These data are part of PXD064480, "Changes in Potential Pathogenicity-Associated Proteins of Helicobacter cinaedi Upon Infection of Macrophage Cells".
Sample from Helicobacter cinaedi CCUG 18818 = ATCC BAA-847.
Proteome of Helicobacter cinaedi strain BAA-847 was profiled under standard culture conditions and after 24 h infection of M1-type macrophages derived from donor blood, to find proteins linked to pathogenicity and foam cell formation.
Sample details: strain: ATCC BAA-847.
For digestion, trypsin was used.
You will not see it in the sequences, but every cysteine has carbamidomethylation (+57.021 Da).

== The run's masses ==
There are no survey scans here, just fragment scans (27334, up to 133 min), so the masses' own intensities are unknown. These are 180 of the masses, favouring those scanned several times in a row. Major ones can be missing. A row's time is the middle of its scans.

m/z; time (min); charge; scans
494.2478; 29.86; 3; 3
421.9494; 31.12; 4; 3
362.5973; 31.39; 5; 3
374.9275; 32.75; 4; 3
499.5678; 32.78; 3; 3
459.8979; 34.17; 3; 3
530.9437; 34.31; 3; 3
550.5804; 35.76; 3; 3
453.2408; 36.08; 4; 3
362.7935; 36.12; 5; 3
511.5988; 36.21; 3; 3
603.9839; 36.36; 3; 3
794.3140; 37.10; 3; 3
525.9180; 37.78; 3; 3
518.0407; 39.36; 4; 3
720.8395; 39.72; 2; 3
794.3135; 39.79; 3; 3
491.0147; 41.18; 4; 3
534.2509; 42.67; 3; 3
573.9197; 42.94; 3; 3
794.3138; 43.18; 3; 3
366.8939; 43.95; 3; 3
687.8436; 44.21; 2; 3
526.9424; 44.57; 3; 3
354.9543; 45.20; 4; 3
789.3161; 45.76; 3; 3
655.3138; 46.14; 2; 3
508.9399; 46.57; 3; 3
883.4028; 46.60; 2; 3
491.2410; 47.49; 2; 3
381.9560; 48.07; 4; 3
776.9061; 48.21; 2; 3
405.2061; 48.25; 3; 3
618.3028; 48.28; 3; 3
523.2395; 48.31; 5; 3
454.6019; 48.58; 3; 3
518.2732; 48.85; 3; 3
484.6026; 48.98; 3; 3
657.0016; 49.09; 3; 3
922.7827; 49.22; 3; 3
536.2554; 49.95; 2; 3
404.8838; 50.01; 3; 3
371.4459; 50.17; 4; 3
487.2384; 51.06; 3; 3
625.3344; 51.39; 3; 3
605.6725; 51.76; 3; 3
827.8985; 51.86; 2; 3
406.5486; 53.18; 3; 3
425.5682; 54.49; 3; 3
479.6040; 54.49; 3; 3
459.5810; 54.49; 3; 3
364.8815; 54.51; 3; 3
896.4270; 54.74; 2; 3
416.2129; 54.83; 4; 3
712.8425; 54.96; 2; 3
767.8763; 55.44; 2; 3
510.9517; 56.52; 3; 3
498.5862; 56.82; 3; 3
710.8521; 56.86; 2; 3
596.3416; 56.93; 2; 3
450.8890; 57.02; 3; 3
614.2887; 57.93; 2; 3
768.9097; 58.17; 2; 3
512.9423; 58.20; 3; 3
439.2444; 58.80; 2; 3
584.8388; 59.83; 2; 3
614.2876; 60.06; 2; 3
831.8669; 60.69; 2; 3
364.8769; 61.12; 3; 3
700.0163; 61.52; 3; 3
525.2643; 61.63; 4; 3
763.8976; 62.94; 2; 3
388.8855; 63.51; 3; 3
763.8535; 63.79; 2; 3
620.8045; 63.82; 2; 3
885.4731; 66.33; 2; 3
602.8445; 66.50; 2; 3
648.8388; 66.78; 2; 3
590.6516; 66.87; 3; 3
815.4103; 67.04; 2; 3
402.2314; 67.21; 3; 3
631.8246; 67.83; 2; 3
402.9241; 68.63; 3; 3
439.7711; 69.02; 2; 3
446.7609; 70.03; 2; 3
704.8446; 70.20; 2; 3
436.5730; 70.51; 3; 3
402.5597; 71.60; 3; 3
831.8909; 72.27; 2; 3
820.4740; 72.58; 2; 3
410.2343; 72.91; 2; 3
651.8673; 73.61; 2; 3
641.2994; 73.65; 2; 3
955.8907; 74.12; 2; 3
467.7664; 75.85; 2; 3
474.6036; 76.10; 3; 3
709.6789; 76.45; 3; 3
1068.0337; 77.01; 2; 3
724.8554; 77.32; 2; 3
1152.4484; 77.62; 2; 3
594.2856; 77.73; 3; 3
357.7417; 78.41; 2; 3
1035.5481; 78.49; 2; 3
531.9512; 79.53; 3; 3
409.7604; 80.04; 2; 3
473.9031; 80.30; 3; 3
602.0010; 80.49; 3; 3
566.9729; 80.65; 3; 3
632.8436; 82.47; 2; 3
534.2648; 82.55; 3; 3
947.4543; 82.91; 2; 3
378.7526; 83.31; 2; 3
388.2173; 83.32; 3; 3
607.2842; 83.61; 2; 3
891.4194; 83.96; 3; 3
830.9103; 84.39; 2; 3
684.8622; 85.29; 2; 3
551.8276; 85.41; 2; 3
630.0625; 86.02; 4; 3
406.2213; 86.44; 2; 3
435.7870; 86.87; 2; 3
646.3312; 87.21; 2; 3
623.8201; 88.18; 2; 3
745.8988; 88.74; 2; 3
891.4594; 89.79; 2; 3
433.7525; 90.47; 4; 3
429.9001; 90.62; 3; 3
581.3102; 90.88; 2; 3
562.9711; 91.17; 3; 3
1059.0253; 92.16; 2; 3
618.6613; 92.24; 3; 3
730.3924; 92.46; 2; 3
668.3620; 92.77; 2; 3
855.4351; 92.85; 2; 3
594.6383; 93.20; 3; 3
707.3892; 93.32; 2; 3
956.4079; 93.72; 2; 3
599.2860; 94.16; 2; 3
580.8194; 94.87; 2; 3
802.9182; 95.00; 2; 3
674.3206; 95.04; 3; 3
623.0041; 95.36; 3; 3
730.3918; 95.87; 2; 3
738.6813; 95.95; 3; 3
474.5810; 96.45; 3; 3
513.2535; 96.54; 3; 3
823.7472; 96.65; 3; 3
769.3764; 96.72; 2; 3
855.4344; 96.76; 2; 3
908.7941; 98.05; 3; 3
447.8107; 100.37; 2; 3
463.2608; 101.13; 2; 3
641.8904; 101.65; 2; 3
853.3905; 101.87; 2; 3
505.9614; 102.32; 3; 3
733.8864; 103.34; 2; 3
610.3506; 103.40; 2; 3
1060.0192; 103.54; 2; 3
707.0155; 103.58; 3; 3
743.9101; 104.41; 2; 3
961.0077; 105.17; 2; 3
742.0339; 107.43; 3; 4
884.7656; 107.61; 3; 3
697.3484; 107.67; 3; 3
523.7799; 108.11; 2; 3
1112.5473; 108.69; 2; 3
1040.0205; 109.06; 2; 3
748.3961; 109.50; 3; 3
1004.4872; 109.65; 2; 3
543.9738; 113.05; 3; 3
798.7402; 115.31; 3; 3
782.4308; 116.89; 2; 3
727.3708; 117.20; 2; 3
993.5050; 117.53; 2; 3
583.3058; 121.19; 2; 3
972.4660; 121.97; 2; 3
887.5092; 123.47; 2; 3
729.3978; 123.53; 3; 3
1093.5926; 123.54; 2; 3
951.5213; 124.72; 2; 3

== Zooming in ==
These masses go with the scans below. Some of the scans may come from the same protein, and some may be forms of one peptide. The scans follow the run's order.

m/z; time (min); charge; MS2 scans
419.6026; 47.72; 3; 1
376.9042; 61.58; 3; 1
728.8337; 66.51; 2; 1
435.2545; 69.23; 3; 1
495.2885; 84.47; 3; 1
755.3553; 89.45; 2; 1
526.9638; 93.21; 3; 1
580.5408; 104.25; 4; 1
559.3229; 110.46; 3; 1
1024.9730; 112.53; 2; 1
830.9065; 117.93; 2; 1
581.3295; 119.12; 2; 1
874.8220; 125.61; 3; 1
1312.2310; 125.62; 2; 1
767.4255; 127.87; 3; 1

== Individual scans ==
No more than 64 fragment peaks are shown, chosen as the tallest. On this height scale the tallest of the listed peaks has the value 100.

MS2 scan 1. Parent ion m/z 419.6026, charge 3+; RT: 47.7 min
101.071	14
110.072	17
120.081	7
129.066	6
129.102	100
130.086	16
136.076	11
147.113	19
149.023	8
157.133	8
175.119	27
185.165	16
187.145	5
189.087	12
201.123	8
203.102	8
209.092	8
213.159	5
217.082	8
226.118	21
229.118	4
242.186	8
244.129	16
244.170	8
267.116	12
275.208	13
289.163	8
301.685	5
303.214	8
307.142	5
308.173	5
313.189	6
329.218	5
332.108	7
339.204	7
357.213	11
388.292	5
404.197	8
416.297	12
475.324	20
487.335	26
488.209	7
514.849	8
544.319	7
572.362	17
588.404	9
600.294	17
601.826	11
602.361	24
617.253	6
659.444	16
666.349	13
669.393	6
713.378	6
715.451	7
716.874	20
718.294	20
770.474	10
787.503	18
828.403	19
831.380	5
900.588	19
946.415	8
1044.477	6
Fragment ions: 147.113: y1; 275.208: y2; 388.292: y3; 475.324: y4; 588.404: y5; 659.444: y6; 787.503: y7; 900.588: y8; 514.849: y9 2+; 572.362: y10 2+; 229.118: b2; 357.213: b3; 669.393: b6; 129.102: y1-H2O; 130.086: y1-NH3; 770.474: y7-NH3; 339.204: b3-H2O; 201.123: a2; 329.218: a3; 313.189: IQA internal; 101.071: imm(Q)
Candidate: IDKIQALSLKK
Match probability: 99%
Alternatives: n/a
From: Motility accessory factor (HCBAA847_0174, A0AAI8MLB9)

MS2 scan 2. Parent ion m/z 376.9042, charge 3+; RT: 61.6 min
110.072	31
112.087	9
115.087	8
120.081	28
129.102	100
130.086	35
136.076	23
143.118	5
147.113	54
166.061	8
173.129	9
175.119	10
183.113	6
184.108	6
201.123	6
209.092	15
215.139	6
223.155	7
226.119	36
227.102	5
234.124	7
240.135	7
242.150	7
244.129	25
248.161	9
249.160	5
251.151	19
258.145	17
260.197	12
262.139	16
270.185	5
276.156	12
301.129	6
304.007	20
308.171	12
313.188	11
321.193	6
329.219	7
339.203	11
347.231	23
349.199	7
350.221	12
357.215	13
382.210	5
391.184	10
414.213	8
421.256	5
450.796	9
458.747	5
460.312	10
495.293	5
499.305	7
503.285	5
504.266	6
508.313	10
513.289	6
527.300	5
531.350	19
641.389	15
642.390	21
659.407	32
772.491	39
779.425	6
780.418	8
Compared with scan 1, the neutral mass is about 128.10 Da lighter. Shared peaks include scan 1's b3 and y1. Moved by the same mass: that scan's y3 to 260.197 (y2 here), y4 to 347.231 (y3 here), y5 to 460.312 (y4 here), y6 to 531.350 (y5 here), y7 to 659.407 (y6 here).
Fragment ions: 147.113: y1; 260.197: y2; 347.231: y3; 460.312: y4; 531.350: y5; 659.407: y6; 772.491: y7; 450.796: y8 2+; 508.313: y9 2+; 357.215: b3; 129.102: y1-H2O; 130.086: y1-NH3; 641.389: y6-H2O; 642.390: y6-NH3; 499.305: y9-H2O 2+; 339.203: b3-H2O; 201.123: a2; 329.219: a3; 313.188: IQA internal
Candidate: IDKIQALSLK
Match probability: 99%
Alternatives: n/a
From: Motility accessory factor (HCBAA847_0174, A0AAI8MLB9)

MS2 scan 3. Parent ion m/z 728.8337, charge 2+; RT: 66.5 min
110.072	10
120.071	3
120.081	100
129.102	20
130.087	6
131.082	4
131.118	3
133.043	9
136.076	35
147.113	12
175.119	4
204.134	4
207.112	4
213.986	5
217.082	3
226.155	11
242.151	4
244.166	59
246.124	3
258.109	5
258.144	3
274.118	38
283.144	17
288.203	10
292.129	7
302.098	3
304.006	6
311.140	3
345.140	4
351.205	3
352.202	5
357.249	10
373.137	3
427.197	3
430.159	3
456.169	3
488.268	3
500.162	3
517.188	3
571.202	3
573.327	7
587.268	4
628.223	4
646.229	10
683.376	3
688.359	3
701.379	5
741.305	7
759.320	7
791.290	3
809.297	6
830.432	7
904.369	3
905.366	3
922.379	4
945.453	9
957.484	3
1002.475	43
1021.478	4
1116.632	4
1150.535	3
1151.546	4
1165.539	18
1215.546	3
Fragment ions: 147.113: y1; 244.166: y2; 357.249: y3; 573.327: y5; 701.379: y6; 830.432: y7; 945.453: y8; 1002.475: y9; 1165.539: y10; 292.129: b3; 129.102: y1-H2O; 130.087: y1-NH3; 226.155: y2-H2O; 683.376: y6-H2O; 274.118: b3-H2O; 217.082: SE internal; 258.109: EQ internal; 283.144: FY-CO internal; 302.098: GDE internal; 311.140: FY internal; 345.140: EQS internal; 373.137: DEQ internal; 430.159: GDEQ internal; 120.081: imm(F); 136.076: imm(Y)
Candidate: GSFYGDEQSEIPK
Match probability: 99%
Alternatives: n/a
From: Motility accessory factor (HCBAA847_0174, A0AAI8MLB9)

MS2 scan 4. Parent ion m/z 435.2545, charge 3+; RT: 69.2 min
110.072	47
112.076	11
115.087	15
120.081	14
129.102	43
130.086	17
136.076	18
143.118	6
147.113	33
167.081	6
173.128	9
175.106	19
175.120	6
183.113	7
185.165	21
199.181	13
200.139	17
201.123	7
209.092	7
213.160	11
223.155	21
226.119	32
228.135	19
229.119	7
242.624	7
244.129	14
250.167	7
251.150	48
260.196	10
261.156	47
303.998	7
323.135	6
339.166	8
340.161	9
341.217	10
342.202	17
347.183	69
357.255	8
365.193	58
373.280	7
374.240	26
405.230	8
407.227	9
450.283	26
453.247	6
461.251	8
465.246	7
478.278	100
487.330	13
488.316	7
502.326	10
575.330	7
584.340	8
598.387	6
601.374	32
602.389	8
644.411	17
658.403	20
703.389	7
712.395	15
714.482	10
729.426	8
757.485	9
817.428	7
Fragment ions: 147.113: y1; 261.156: y2; 374.240: y3; 729.426: y6; 251.150: b2; 365.193: b3; 478.278: b4; 575.330: b5; 703.389: b6; 817.428: b7; 129.102: y1-H2O; 130.086: y1-NH3; 244.129: y2-NH3; 584.340: y5-NH3; 712.395: y6-NH3; 405.230: y7-NH3 2+; 347.183: b3-H2O; 461.251: b4-NH3; 223.155: a2; 450.283: a4; 200.139: LN-CO internal; 226.119: PQ internal; 228.135: LN internal; 340.161: PQN internal; 341.217: LNL internal; 453.247: NLPQ internal; 110.072: imm(H)
Candidate: HLNLPQNLINK
Match probability: 99%
Alternatives: n/a
From: NH(3)-dependent NAD(+) synthetase (nadE, A0AAI8MLW0)

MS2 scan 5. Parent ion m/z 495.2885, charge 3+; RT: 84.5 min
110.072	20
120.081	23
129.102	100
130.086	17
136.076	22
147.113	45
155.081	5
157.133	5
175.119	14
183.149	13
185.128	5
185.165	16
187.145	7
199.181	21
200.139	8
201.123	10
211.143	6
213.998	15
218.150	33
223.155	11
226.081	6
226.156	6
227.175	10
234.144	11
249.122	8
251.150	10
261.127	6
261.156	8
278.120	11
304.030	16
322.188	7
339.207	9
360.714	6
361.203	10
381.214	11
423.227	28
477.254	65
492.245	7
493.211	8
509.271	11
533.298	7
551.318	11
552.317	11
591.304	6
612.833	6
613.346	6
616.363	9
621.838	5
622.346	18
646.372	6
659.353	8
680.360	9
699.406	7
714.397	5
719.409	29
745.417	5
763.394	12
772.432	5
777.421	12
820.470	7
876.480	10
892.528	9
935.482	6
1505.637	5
Fragment ions: 147.113: y1; 234.144: y2; 381.214: y3; 509.271: y4; 622.346: y5; 719.409: y6; 935.482: y8; 621.838: y11 2+; 129.102: y1-H2O; 130.086: y1-NH3; 492.245: y4-NH3; 612.833: y11-H2O 2+; 120.081: imm(F)
Candidate: IKPPLDTPLQFSK
Match probability: 99%
Alternatives: n/a
From: Recombination protein RecR (recR, A0AAI8MLG9)

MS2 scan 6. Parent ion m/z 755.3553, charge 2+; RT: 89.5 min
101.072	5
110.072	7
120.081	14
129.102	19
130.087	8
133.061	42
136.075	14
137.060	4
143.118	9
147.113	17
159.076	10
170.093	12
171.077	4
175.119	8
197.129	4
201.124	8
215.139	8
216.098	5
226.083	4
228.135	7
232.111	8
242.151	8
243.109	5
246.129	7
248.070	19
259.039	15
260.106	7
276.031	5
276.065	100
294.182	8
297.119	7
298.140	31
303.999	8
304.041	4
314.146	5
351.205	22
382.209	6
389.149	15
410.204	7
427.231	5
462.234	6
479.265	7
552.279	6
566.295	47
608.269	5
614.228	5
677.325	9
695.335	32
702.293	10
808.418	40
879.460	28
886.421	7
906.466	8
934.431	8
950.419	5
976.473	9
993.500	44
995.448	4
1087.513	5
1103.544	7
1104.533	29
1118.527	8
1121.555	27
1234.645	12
Fragment ions: 147.113: y1; 294.182: y2; 351.205: y3; 479.265: y4; 566.295: y5; 695.335: y6; 808.418: y7; 879.460: y8; 993.500: y9; 1121.555: y10; 1234.645: y11; 276.065: b2; 389.149: b3; 702.293: b6; 129.102: y1-H2O; 130.087: y1-NH3; 462.234: y4-NH3; 677.325: y6-H2O; 976.473: y9-NH3; 1103.544: y10-H2O; 1104.533: y10-NH3; 552.279: y10-H2O 2+; 614.228: b5-NH3; 248.070: a2; 216.098: SQ internal; 242.151: IQ internal; 243.109: QN internal; 314.146: QNA internal; 427.231: IQNA internal; 101.072: imm(Q); 120.081: imm(F)
Candidate: DCIQNALESQGFK
Match probability: 99%
Alternatives: n/a
From: NH(3)-dependent NAD(+) synthetase (nadE, A0AAI8MLW0)

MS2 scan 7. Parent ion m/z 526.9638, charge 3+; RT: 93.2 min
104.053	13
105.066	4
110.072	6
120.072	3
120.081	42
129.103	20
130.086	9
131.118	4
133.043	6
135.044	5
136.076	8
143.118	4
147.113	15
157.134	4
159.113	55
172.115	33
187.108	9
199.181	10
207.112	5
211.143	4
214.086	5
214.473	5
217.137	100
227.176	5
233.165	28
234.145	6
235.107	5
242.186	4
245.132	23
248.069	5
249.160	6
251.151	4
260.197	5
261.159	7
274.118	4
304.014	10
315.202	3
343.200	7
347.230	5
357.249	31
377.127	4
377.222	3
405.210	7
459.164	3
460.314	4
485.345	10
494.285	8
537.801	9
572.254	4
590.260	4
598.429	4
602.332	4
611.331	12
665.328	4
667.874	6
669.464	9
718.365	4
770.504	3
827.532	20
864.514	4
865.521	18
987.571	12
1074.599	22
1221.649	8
Fragment ions: 147.113: y1; 260.197: y2; 357.249: y3; 485.345: y4; 598.429: y5; 669.464: y6; 770.504: y7; 827.532: y8; 987.571: y9; 494.285: y9 2+; 1074.599: y10; 537.801: y10 2+; 1221.649: y11; 611.331: y11 2+; 667.874: y12 2+; 245.132: b2; 129.103: y1-H2O; 130.086: y1-NH3; 242.186: y2-H2O; 602.332: y11-H2O 2+; 217.137: a2; 199.181: II-CO internal; 207.112: FS-CO internal; 211.143: PL internal; 227.176: II internal; 233.165: IF-CO internal; 235.107: FS internal; 248.069: SC internal; 261.159: IF internal; 343.200: GTAL internal; 104.053: imm(M); 120.081: imm(F); 133.043: imm(C(cam))
Candidate: MIIFSCGTALKPLK
Match probability: 99%
Alternatives: n/a
From: Motility accessory factor (HCBAA847_0174, A0AAI8MLB9)

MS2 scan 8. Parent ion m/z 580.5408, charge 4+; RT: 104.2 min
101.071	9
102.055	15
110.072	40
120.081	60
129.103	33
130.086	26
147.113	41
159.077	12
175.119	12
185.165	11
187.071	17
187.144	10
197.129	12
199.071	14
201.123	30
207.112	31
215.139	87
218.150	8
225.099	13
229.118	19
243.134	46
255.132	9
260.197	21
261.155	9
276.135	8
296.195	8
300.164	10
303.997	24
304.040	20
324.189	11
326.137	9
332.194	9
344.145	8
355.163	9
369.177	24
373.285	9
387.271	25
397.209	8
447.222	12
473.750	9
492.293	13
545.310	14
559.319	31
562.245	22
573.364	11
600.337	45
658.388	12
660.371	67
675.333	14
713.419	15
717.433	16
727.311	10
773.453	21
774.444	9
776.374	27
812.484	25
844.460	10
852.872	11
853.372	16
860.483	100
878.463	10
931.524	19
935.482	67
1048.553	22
Fragment ions: 147.113: y1; 260.197: y2; 373.285: y3; 187.144: y3 2+; 878.463: y7; 935.482: y8; 243.134: b2; 129.103: y1-H2O; 130.086: y1-NH3; 215.139: a2; 447.222: LGFE internal; 101.071: imm(Q); 102.055: imm(E); 110.072: imm(H); 120.081: imm(F)
Candidate: LESFQSHFASHLGFENDLLK
Match probability: 90%
Alternatives: n/a
From: NH(3)-dependent NAD(+) synthetase (nadE, A0AAI8MLW0)

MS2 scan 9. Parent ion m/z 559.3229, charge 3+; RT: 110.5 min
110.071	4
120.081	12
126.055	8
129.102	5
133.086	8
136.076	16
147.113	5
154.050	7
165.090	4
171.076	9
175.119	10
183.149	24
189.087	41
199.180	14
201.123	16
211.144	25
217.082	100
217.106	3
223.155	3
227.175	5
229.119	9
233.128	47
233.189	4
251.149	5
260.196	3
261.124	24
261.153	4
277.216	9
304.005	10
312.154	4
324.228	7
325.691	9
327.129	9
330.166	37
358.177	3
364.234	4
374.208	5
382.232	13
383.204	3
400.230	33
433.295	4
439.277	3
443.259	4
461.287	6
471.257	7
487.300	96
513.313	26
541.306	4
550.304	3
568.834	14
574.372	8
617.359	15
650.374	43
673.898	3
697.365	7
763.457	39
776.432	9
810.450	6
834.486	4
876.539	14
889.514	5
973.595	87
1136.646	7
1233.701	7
Fragment ions: 175.119: y1; 400.230: y3; 513.313: y4; 650.374: y5; 325.691: y5 2+; 763.457: y6; 382.232: y6 2+; 876.539: y7; 973.595: y8; 487.300: y8 2+; 1136.646: y9; 568.834: y9 2+; 1233.701: y10; 617.359: y10 2+; 673.898: y11 2+; 217.082: b2; 330.166: b3; 383.204: y3-NH3; 312.154: b3-H2O; 189.087: a2; 183.149: LP-CO internal; 199.180: IL-CO internal; 211.144: LP internal; 223.155: LH-CO internal; 227.175: IL internal; 233.128: PY-CO internal; 251.149: LH internal; 261.124: PY internal; 324.228: ILP internal; 358.177: PYP internal; 364.234: ILH internal; 374.208: LPY internal; 461.287: PILH internal; 471.257: LPYP internal; 574.372: PILHL internal; 110.071: imm(H); 136.076: imm(Y)
Candidate: SEILPYPILHLPQR
Match probability: 99%
Alternatives: n/a
From: Motility accessory factor (HCBAA847_0174, A0AAI8MLB9)

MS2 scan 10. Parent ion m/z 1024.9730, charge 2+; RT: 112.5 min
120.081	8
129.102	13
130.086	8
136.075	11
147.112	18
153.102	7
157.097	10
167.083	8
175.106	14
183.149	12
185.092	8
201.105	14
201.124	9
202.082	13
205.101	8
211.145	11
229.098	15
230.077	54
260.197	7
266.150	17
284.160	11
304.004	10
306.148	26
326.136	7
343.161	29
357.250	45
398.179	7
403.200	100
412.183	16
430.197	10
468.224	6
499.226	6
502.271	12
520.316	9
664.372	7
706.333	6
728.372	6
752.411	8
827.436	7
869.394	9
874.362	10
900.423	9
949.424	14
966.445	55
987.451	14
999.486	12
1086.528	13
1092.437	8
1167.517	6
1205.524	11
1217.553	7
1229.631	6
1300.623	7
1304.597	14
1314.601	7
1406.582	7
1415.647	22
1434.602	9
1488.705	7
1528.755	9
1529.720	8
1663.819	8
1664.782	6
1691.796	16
Fragment ions: 398.179: y3; 499.226: y4; 869.394: y7; 966.445: y8; 1167.517: y10; 1314.601: y11; 949.424: y8-NH3; 205.101: a2; 120.081: imm(F)
Candidate: TMPSVFAFSNPPCITHQN with an M+1 precursor
Match probability: 90%
Alternatives: n/a
From: NH(3)-dependent NAD(+) synthetase (nadE, A0AAI8MLW0)

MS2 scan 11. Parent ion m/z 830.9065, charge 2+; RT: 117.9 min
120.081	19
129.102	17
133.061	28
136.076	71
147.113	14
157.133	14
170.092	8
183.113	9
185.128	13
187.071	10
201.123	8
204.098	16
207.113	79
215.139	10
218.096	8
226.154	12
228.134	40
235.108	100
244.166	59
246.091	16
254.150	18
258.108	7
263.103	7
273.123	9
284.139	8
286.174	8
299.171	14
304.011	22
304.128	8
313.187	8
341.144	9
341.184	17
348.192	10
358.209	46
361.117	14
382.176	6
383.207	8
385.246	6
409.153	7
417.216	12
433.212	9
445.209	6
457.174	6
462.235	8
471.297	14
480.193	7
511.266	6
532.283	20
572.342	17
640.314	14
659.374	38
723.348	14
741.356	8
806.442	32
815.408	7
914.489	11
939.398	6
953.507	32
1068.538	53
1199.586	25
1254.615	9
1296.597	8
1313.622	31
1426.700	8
Fragment ions: 147.113: y1; 244.166: y2; 358.209: y3; 471.297: y4; 572.342: y5; 659.374: y6; 806.442: y7; 953.507: y8; 1068.538: y9; 1199.586: y10; 1313.622: y11; 1426.700: y12; 235.108: b2; 348.192: b3; 462.235: b4; 129.102: y1-H2O; 226.154: y2-H2O; 341.184: y3-NH3; 1296.597: y11-NH3; 445.209: b4-NH3; 207.113: a2; 157.133: AI-CO internal; 185.128: AI internal; 215.139: TL internal; 218.096: NM-CO internal; 228.134: IN internal; 246.091: NM internal; 263.103: DF internal; 299.171: AIN internal; 361.117: NMD internal; 382.176: FFS internal; 120.081: imm(F); 136.076: imm(Y)
Candidate: YAINMDFFSTLNPK
Match probability: 99%
Alternatives: n/a
From: Motility accessory factor (HCBAA847_0174, A0AAI8MLB9)

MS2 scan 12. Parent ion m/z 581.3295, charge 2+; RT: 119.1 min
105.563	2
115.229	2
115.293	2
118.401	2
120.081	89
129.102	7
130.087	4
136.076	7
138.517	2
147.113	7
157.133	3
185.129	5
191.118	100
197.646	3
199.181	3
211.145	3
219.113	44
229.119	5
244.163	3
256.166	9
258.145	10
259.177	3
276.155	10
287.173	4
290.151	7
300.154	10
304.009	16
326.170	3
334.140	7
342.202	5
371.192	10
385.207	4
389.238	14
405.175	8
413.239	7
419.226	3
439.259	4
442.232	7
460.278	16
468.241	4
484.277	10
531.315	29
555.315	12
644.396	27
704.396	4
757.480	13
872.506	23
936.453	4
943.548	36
Fragment ions: 147.113: y1; 276.155: y2; 389.238: y3; 460.278: y4; 531.315: y5; 644.396: y6; 757.480: y7; 872.506: y8; 943.548: y9; 219.113: b2; 290.151: b3; 405.175: b4; 129.102: y1-H2O; 130.087: y1-NH3; 258.145: y2-H2O; 191.118: a2; 157.133: IA-CO internal; 185.129: IA internal; 229.119: DL internal; 256.166: IAA internal; 300.154: ADL internal; 334.140: FAD internal; 342.202: DLI internal; 385.207: AALE internal; 413.239: ADLI internal; 120.081: imm(F)
Candidate: AFADLIAALEK
Match probability: 99%
Alternatives: n/a
From: Recombination protein RecR (recR, A0AAI8MLG9)

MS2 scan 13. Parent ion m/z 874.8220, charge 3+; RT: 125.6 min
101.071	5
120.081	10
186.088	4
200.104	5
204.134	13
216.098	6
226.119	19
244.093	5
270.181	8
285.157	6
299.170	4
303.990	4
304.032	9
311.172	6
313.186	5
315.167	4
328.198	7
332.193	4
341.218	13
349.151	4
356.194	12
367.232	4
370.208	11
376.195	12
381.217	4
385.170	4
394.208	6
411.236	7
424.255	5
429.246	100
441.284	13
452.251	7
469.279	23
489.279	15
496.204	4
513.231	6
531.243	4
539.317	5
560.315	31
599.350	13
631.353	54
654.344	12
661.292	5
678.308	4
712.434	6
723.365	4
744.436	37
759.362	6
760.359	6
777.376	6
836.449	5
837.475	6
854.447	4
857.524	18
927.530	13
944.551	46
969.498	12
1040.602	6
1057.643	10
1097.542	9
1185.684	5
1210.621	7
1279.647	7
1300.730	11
Fragment ions: 376.195: y3; 489.279: y4; 560.315: y5; 631.353: y6; 744.436: y7; 857.524: y8; 944.551: y9; 1057.643: y10; 1185.684: y11; 1300.730: y12; 313.186: b3; 370.208: b4; 469.279: b5; 837.475: b9; 927.530: y9-NH3; 1040.602: y10-NH3; 452.251: b5-NH3; 441.284: a5; 186.088: QG internal; 200.104: AQ internal; 244.093: DQ internal; 285.157: QGV internal; 299.170: ALN internal; 315.167: LNS internal; 341.218: GIGL internal; 356.194: AQGV internal; 539.317: PTGIGL internal; 101.071: imm(Q)
Candidate: IAQGVPTGIGLDSIDQLSLLAALNSR
Match probability: 99%
Alternatives: n/a
From: Recombination protein RecR (recR, A0AAI8MLG9)
Probable second peptide in the scan: QSDSIFVSFNLADSALSQLGIPQGK (3+, m/z 874.79): 204.134: y2; 216.098: b2; 332.193: y3; 429.246: y4; 531.243: b5; 599.350: y6; 678.308: b6; 712.434: y7; 777.376: b7

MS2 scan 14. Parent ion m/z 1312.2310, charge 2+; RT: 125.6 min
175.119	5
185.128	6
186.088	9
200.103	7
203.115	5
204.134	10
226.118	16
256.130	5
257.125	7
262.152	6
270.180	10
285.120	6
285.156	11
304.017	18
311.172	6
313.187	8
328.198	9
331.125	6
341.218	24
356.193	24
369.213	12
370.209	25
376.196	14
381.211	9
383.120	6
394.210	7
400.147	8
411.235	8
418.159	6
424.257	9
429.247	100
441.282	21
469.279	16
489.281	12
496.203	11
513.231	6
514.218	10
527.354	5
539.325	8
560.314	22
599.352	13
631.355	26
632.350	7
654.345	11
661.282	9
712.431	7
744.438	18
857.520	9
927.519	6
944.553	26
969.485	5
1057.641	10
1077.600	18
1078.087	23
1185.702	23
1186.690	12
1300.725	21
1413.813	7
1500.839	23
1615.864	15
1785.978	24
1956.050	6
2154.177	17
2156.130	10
Fragment ions: 175.119: y1; 262.152: y2; 376.196: y3; 489.281: y4; 560.314: y5; 631.355: y6; 744.438: y7; 857.520: y8; 944.553: y9; 1057.641: y10; 1185.702: y11; 1300.725: y12; 1413.813: y13; 1500.839: y14; 1615.864: y15; 1785.978: y17; 2154.177: y21; 1077.600: y21 2+; 185.128: b2; 313.187: b3; 370.209: b4; 469.279: b5; 927.519: y9-NH3; 441.282: a5; 186.088: QG internal; 200.103: AQ internal; 256.130: PTG internal; 257.125: AQG internal; 285.156: QGV internal; 341.218: GIGL internal; 356.193: AQGV internal; 369.213: PTGI internal
Candidate: IAQGVPTGIGLDSIDQLSLLAALNSR with an M+1 precursor
Match probability: 99%
Alternatives: n/a
From: Recombination protein RecR (recR, A0AAI8MLG9)

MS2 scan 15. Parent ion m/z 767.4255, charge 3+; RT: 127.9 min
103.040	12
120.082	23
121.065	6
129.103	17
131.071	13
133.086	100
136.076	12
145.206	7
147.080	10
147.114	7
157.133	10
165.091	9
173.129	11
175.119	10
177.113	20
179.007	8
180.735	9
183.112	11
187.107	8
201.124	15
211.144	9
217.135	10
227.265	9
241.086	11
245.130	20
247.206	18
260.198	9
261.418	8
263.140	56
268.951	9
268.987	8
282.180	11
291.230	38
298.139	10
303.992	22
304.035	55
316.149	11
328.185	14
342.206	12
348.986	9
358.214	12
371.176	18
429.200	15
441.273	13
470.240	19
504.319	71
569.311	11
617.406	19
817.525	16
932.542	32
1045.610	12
Fragment ions: 147.114: y1; 260.198: y2; 504.319: y4; 617.406: y5; 817.525: y7; 932.542: y8; 1045.610: y9; 201.124: b2; 129.103: y1-H2O; 183.112: b2-H2O; 282.180: b3-H2O; 173.129: a2; 298.139: SLD-H2O internal; 316.149: SLD internal; 358.214: LPF internal; 371.176: PIC internal; 569.311: PICVV internal; 120.082: imm(F)
Candidate: LSVPICVVGN[Deamidated]GASLDSLLPFIK
Match probability: 90%
Alternatives: n/a
From: Motility accessory factor (HCBAA847_0174, A0AAI8MLB9)

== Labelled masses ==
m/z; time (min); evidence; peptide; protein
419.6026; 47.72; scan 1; IDKIQALSLKK; Motility accessory factor (A0AAI8MLB9)
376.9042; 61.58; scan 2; IDKIQALSLK; Motility accessory factor (A0AAI8MLB9)
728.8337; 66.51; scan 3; GSFYGDEQSEIPK; Motility accessory factor (A0AAI8MLB9)
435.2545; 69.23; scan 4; HLNLPQNLINK; nadE
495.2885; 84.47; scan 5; IKPPLDTPLQFSK; recR
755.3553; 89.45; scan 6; DCIQNALESQGFK; nadE
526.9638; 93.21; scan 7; MIIFSCGTALKPLK; Motility accessory factor (A0AAI8MLB9)
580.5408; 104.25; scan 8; LESFQSHFASHLGFENDLLK; nadE
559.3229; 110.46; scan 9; SEILPYPILHLPQR; Motility accessory factor (A0AAI8MLB9)
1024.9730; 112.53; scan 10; TMPSVFAFSNPPCITHQN with an M+1 precursor; nadE
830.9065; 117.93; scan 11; YAINMDFFSTLNPK; Motility accessory factor (A0AAI8MLB9)
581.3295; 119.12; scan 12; AFADLIAALEK; recR
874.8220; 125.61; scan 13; IAQGVPTGIGLDSIDQLSLLAALNSR; recR
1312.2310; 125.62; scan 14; IAQGVPTGIGLDSIDQLSLLAALNSR with an M+1 precursor; recR
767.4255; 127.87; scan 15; LSVPICVVGN[Deamidated]GASLDSLLPFIK; Motility accessory factor (A0AAI8MLB9)

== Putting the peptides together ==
- Scans 1, 2, 3, 7, 9, 11 and 15: 7 peptides of Motility accessory factor (HCBAA847_0174, A0AAI8MLB9). These scans cover residues 28-41, 283-318, 324-337, 447-459 and 578-588 of its 653 residues.
- Scans 4, 6, 8 and 10: 4 peptides of NH(3)-dependent NAD(+) synthetase (nadE, A0AAI8MLW0). These scans cover residues 84-103, 178-188, 233-245 and 264-281 of its 281 residues.
- Scans 5, 12, 13 and 14: 3 peptides of Recombination protein RecR (recR, A0AAI8MLG9). These scans cover residues 10-20 and 158-196 of its 199 residues.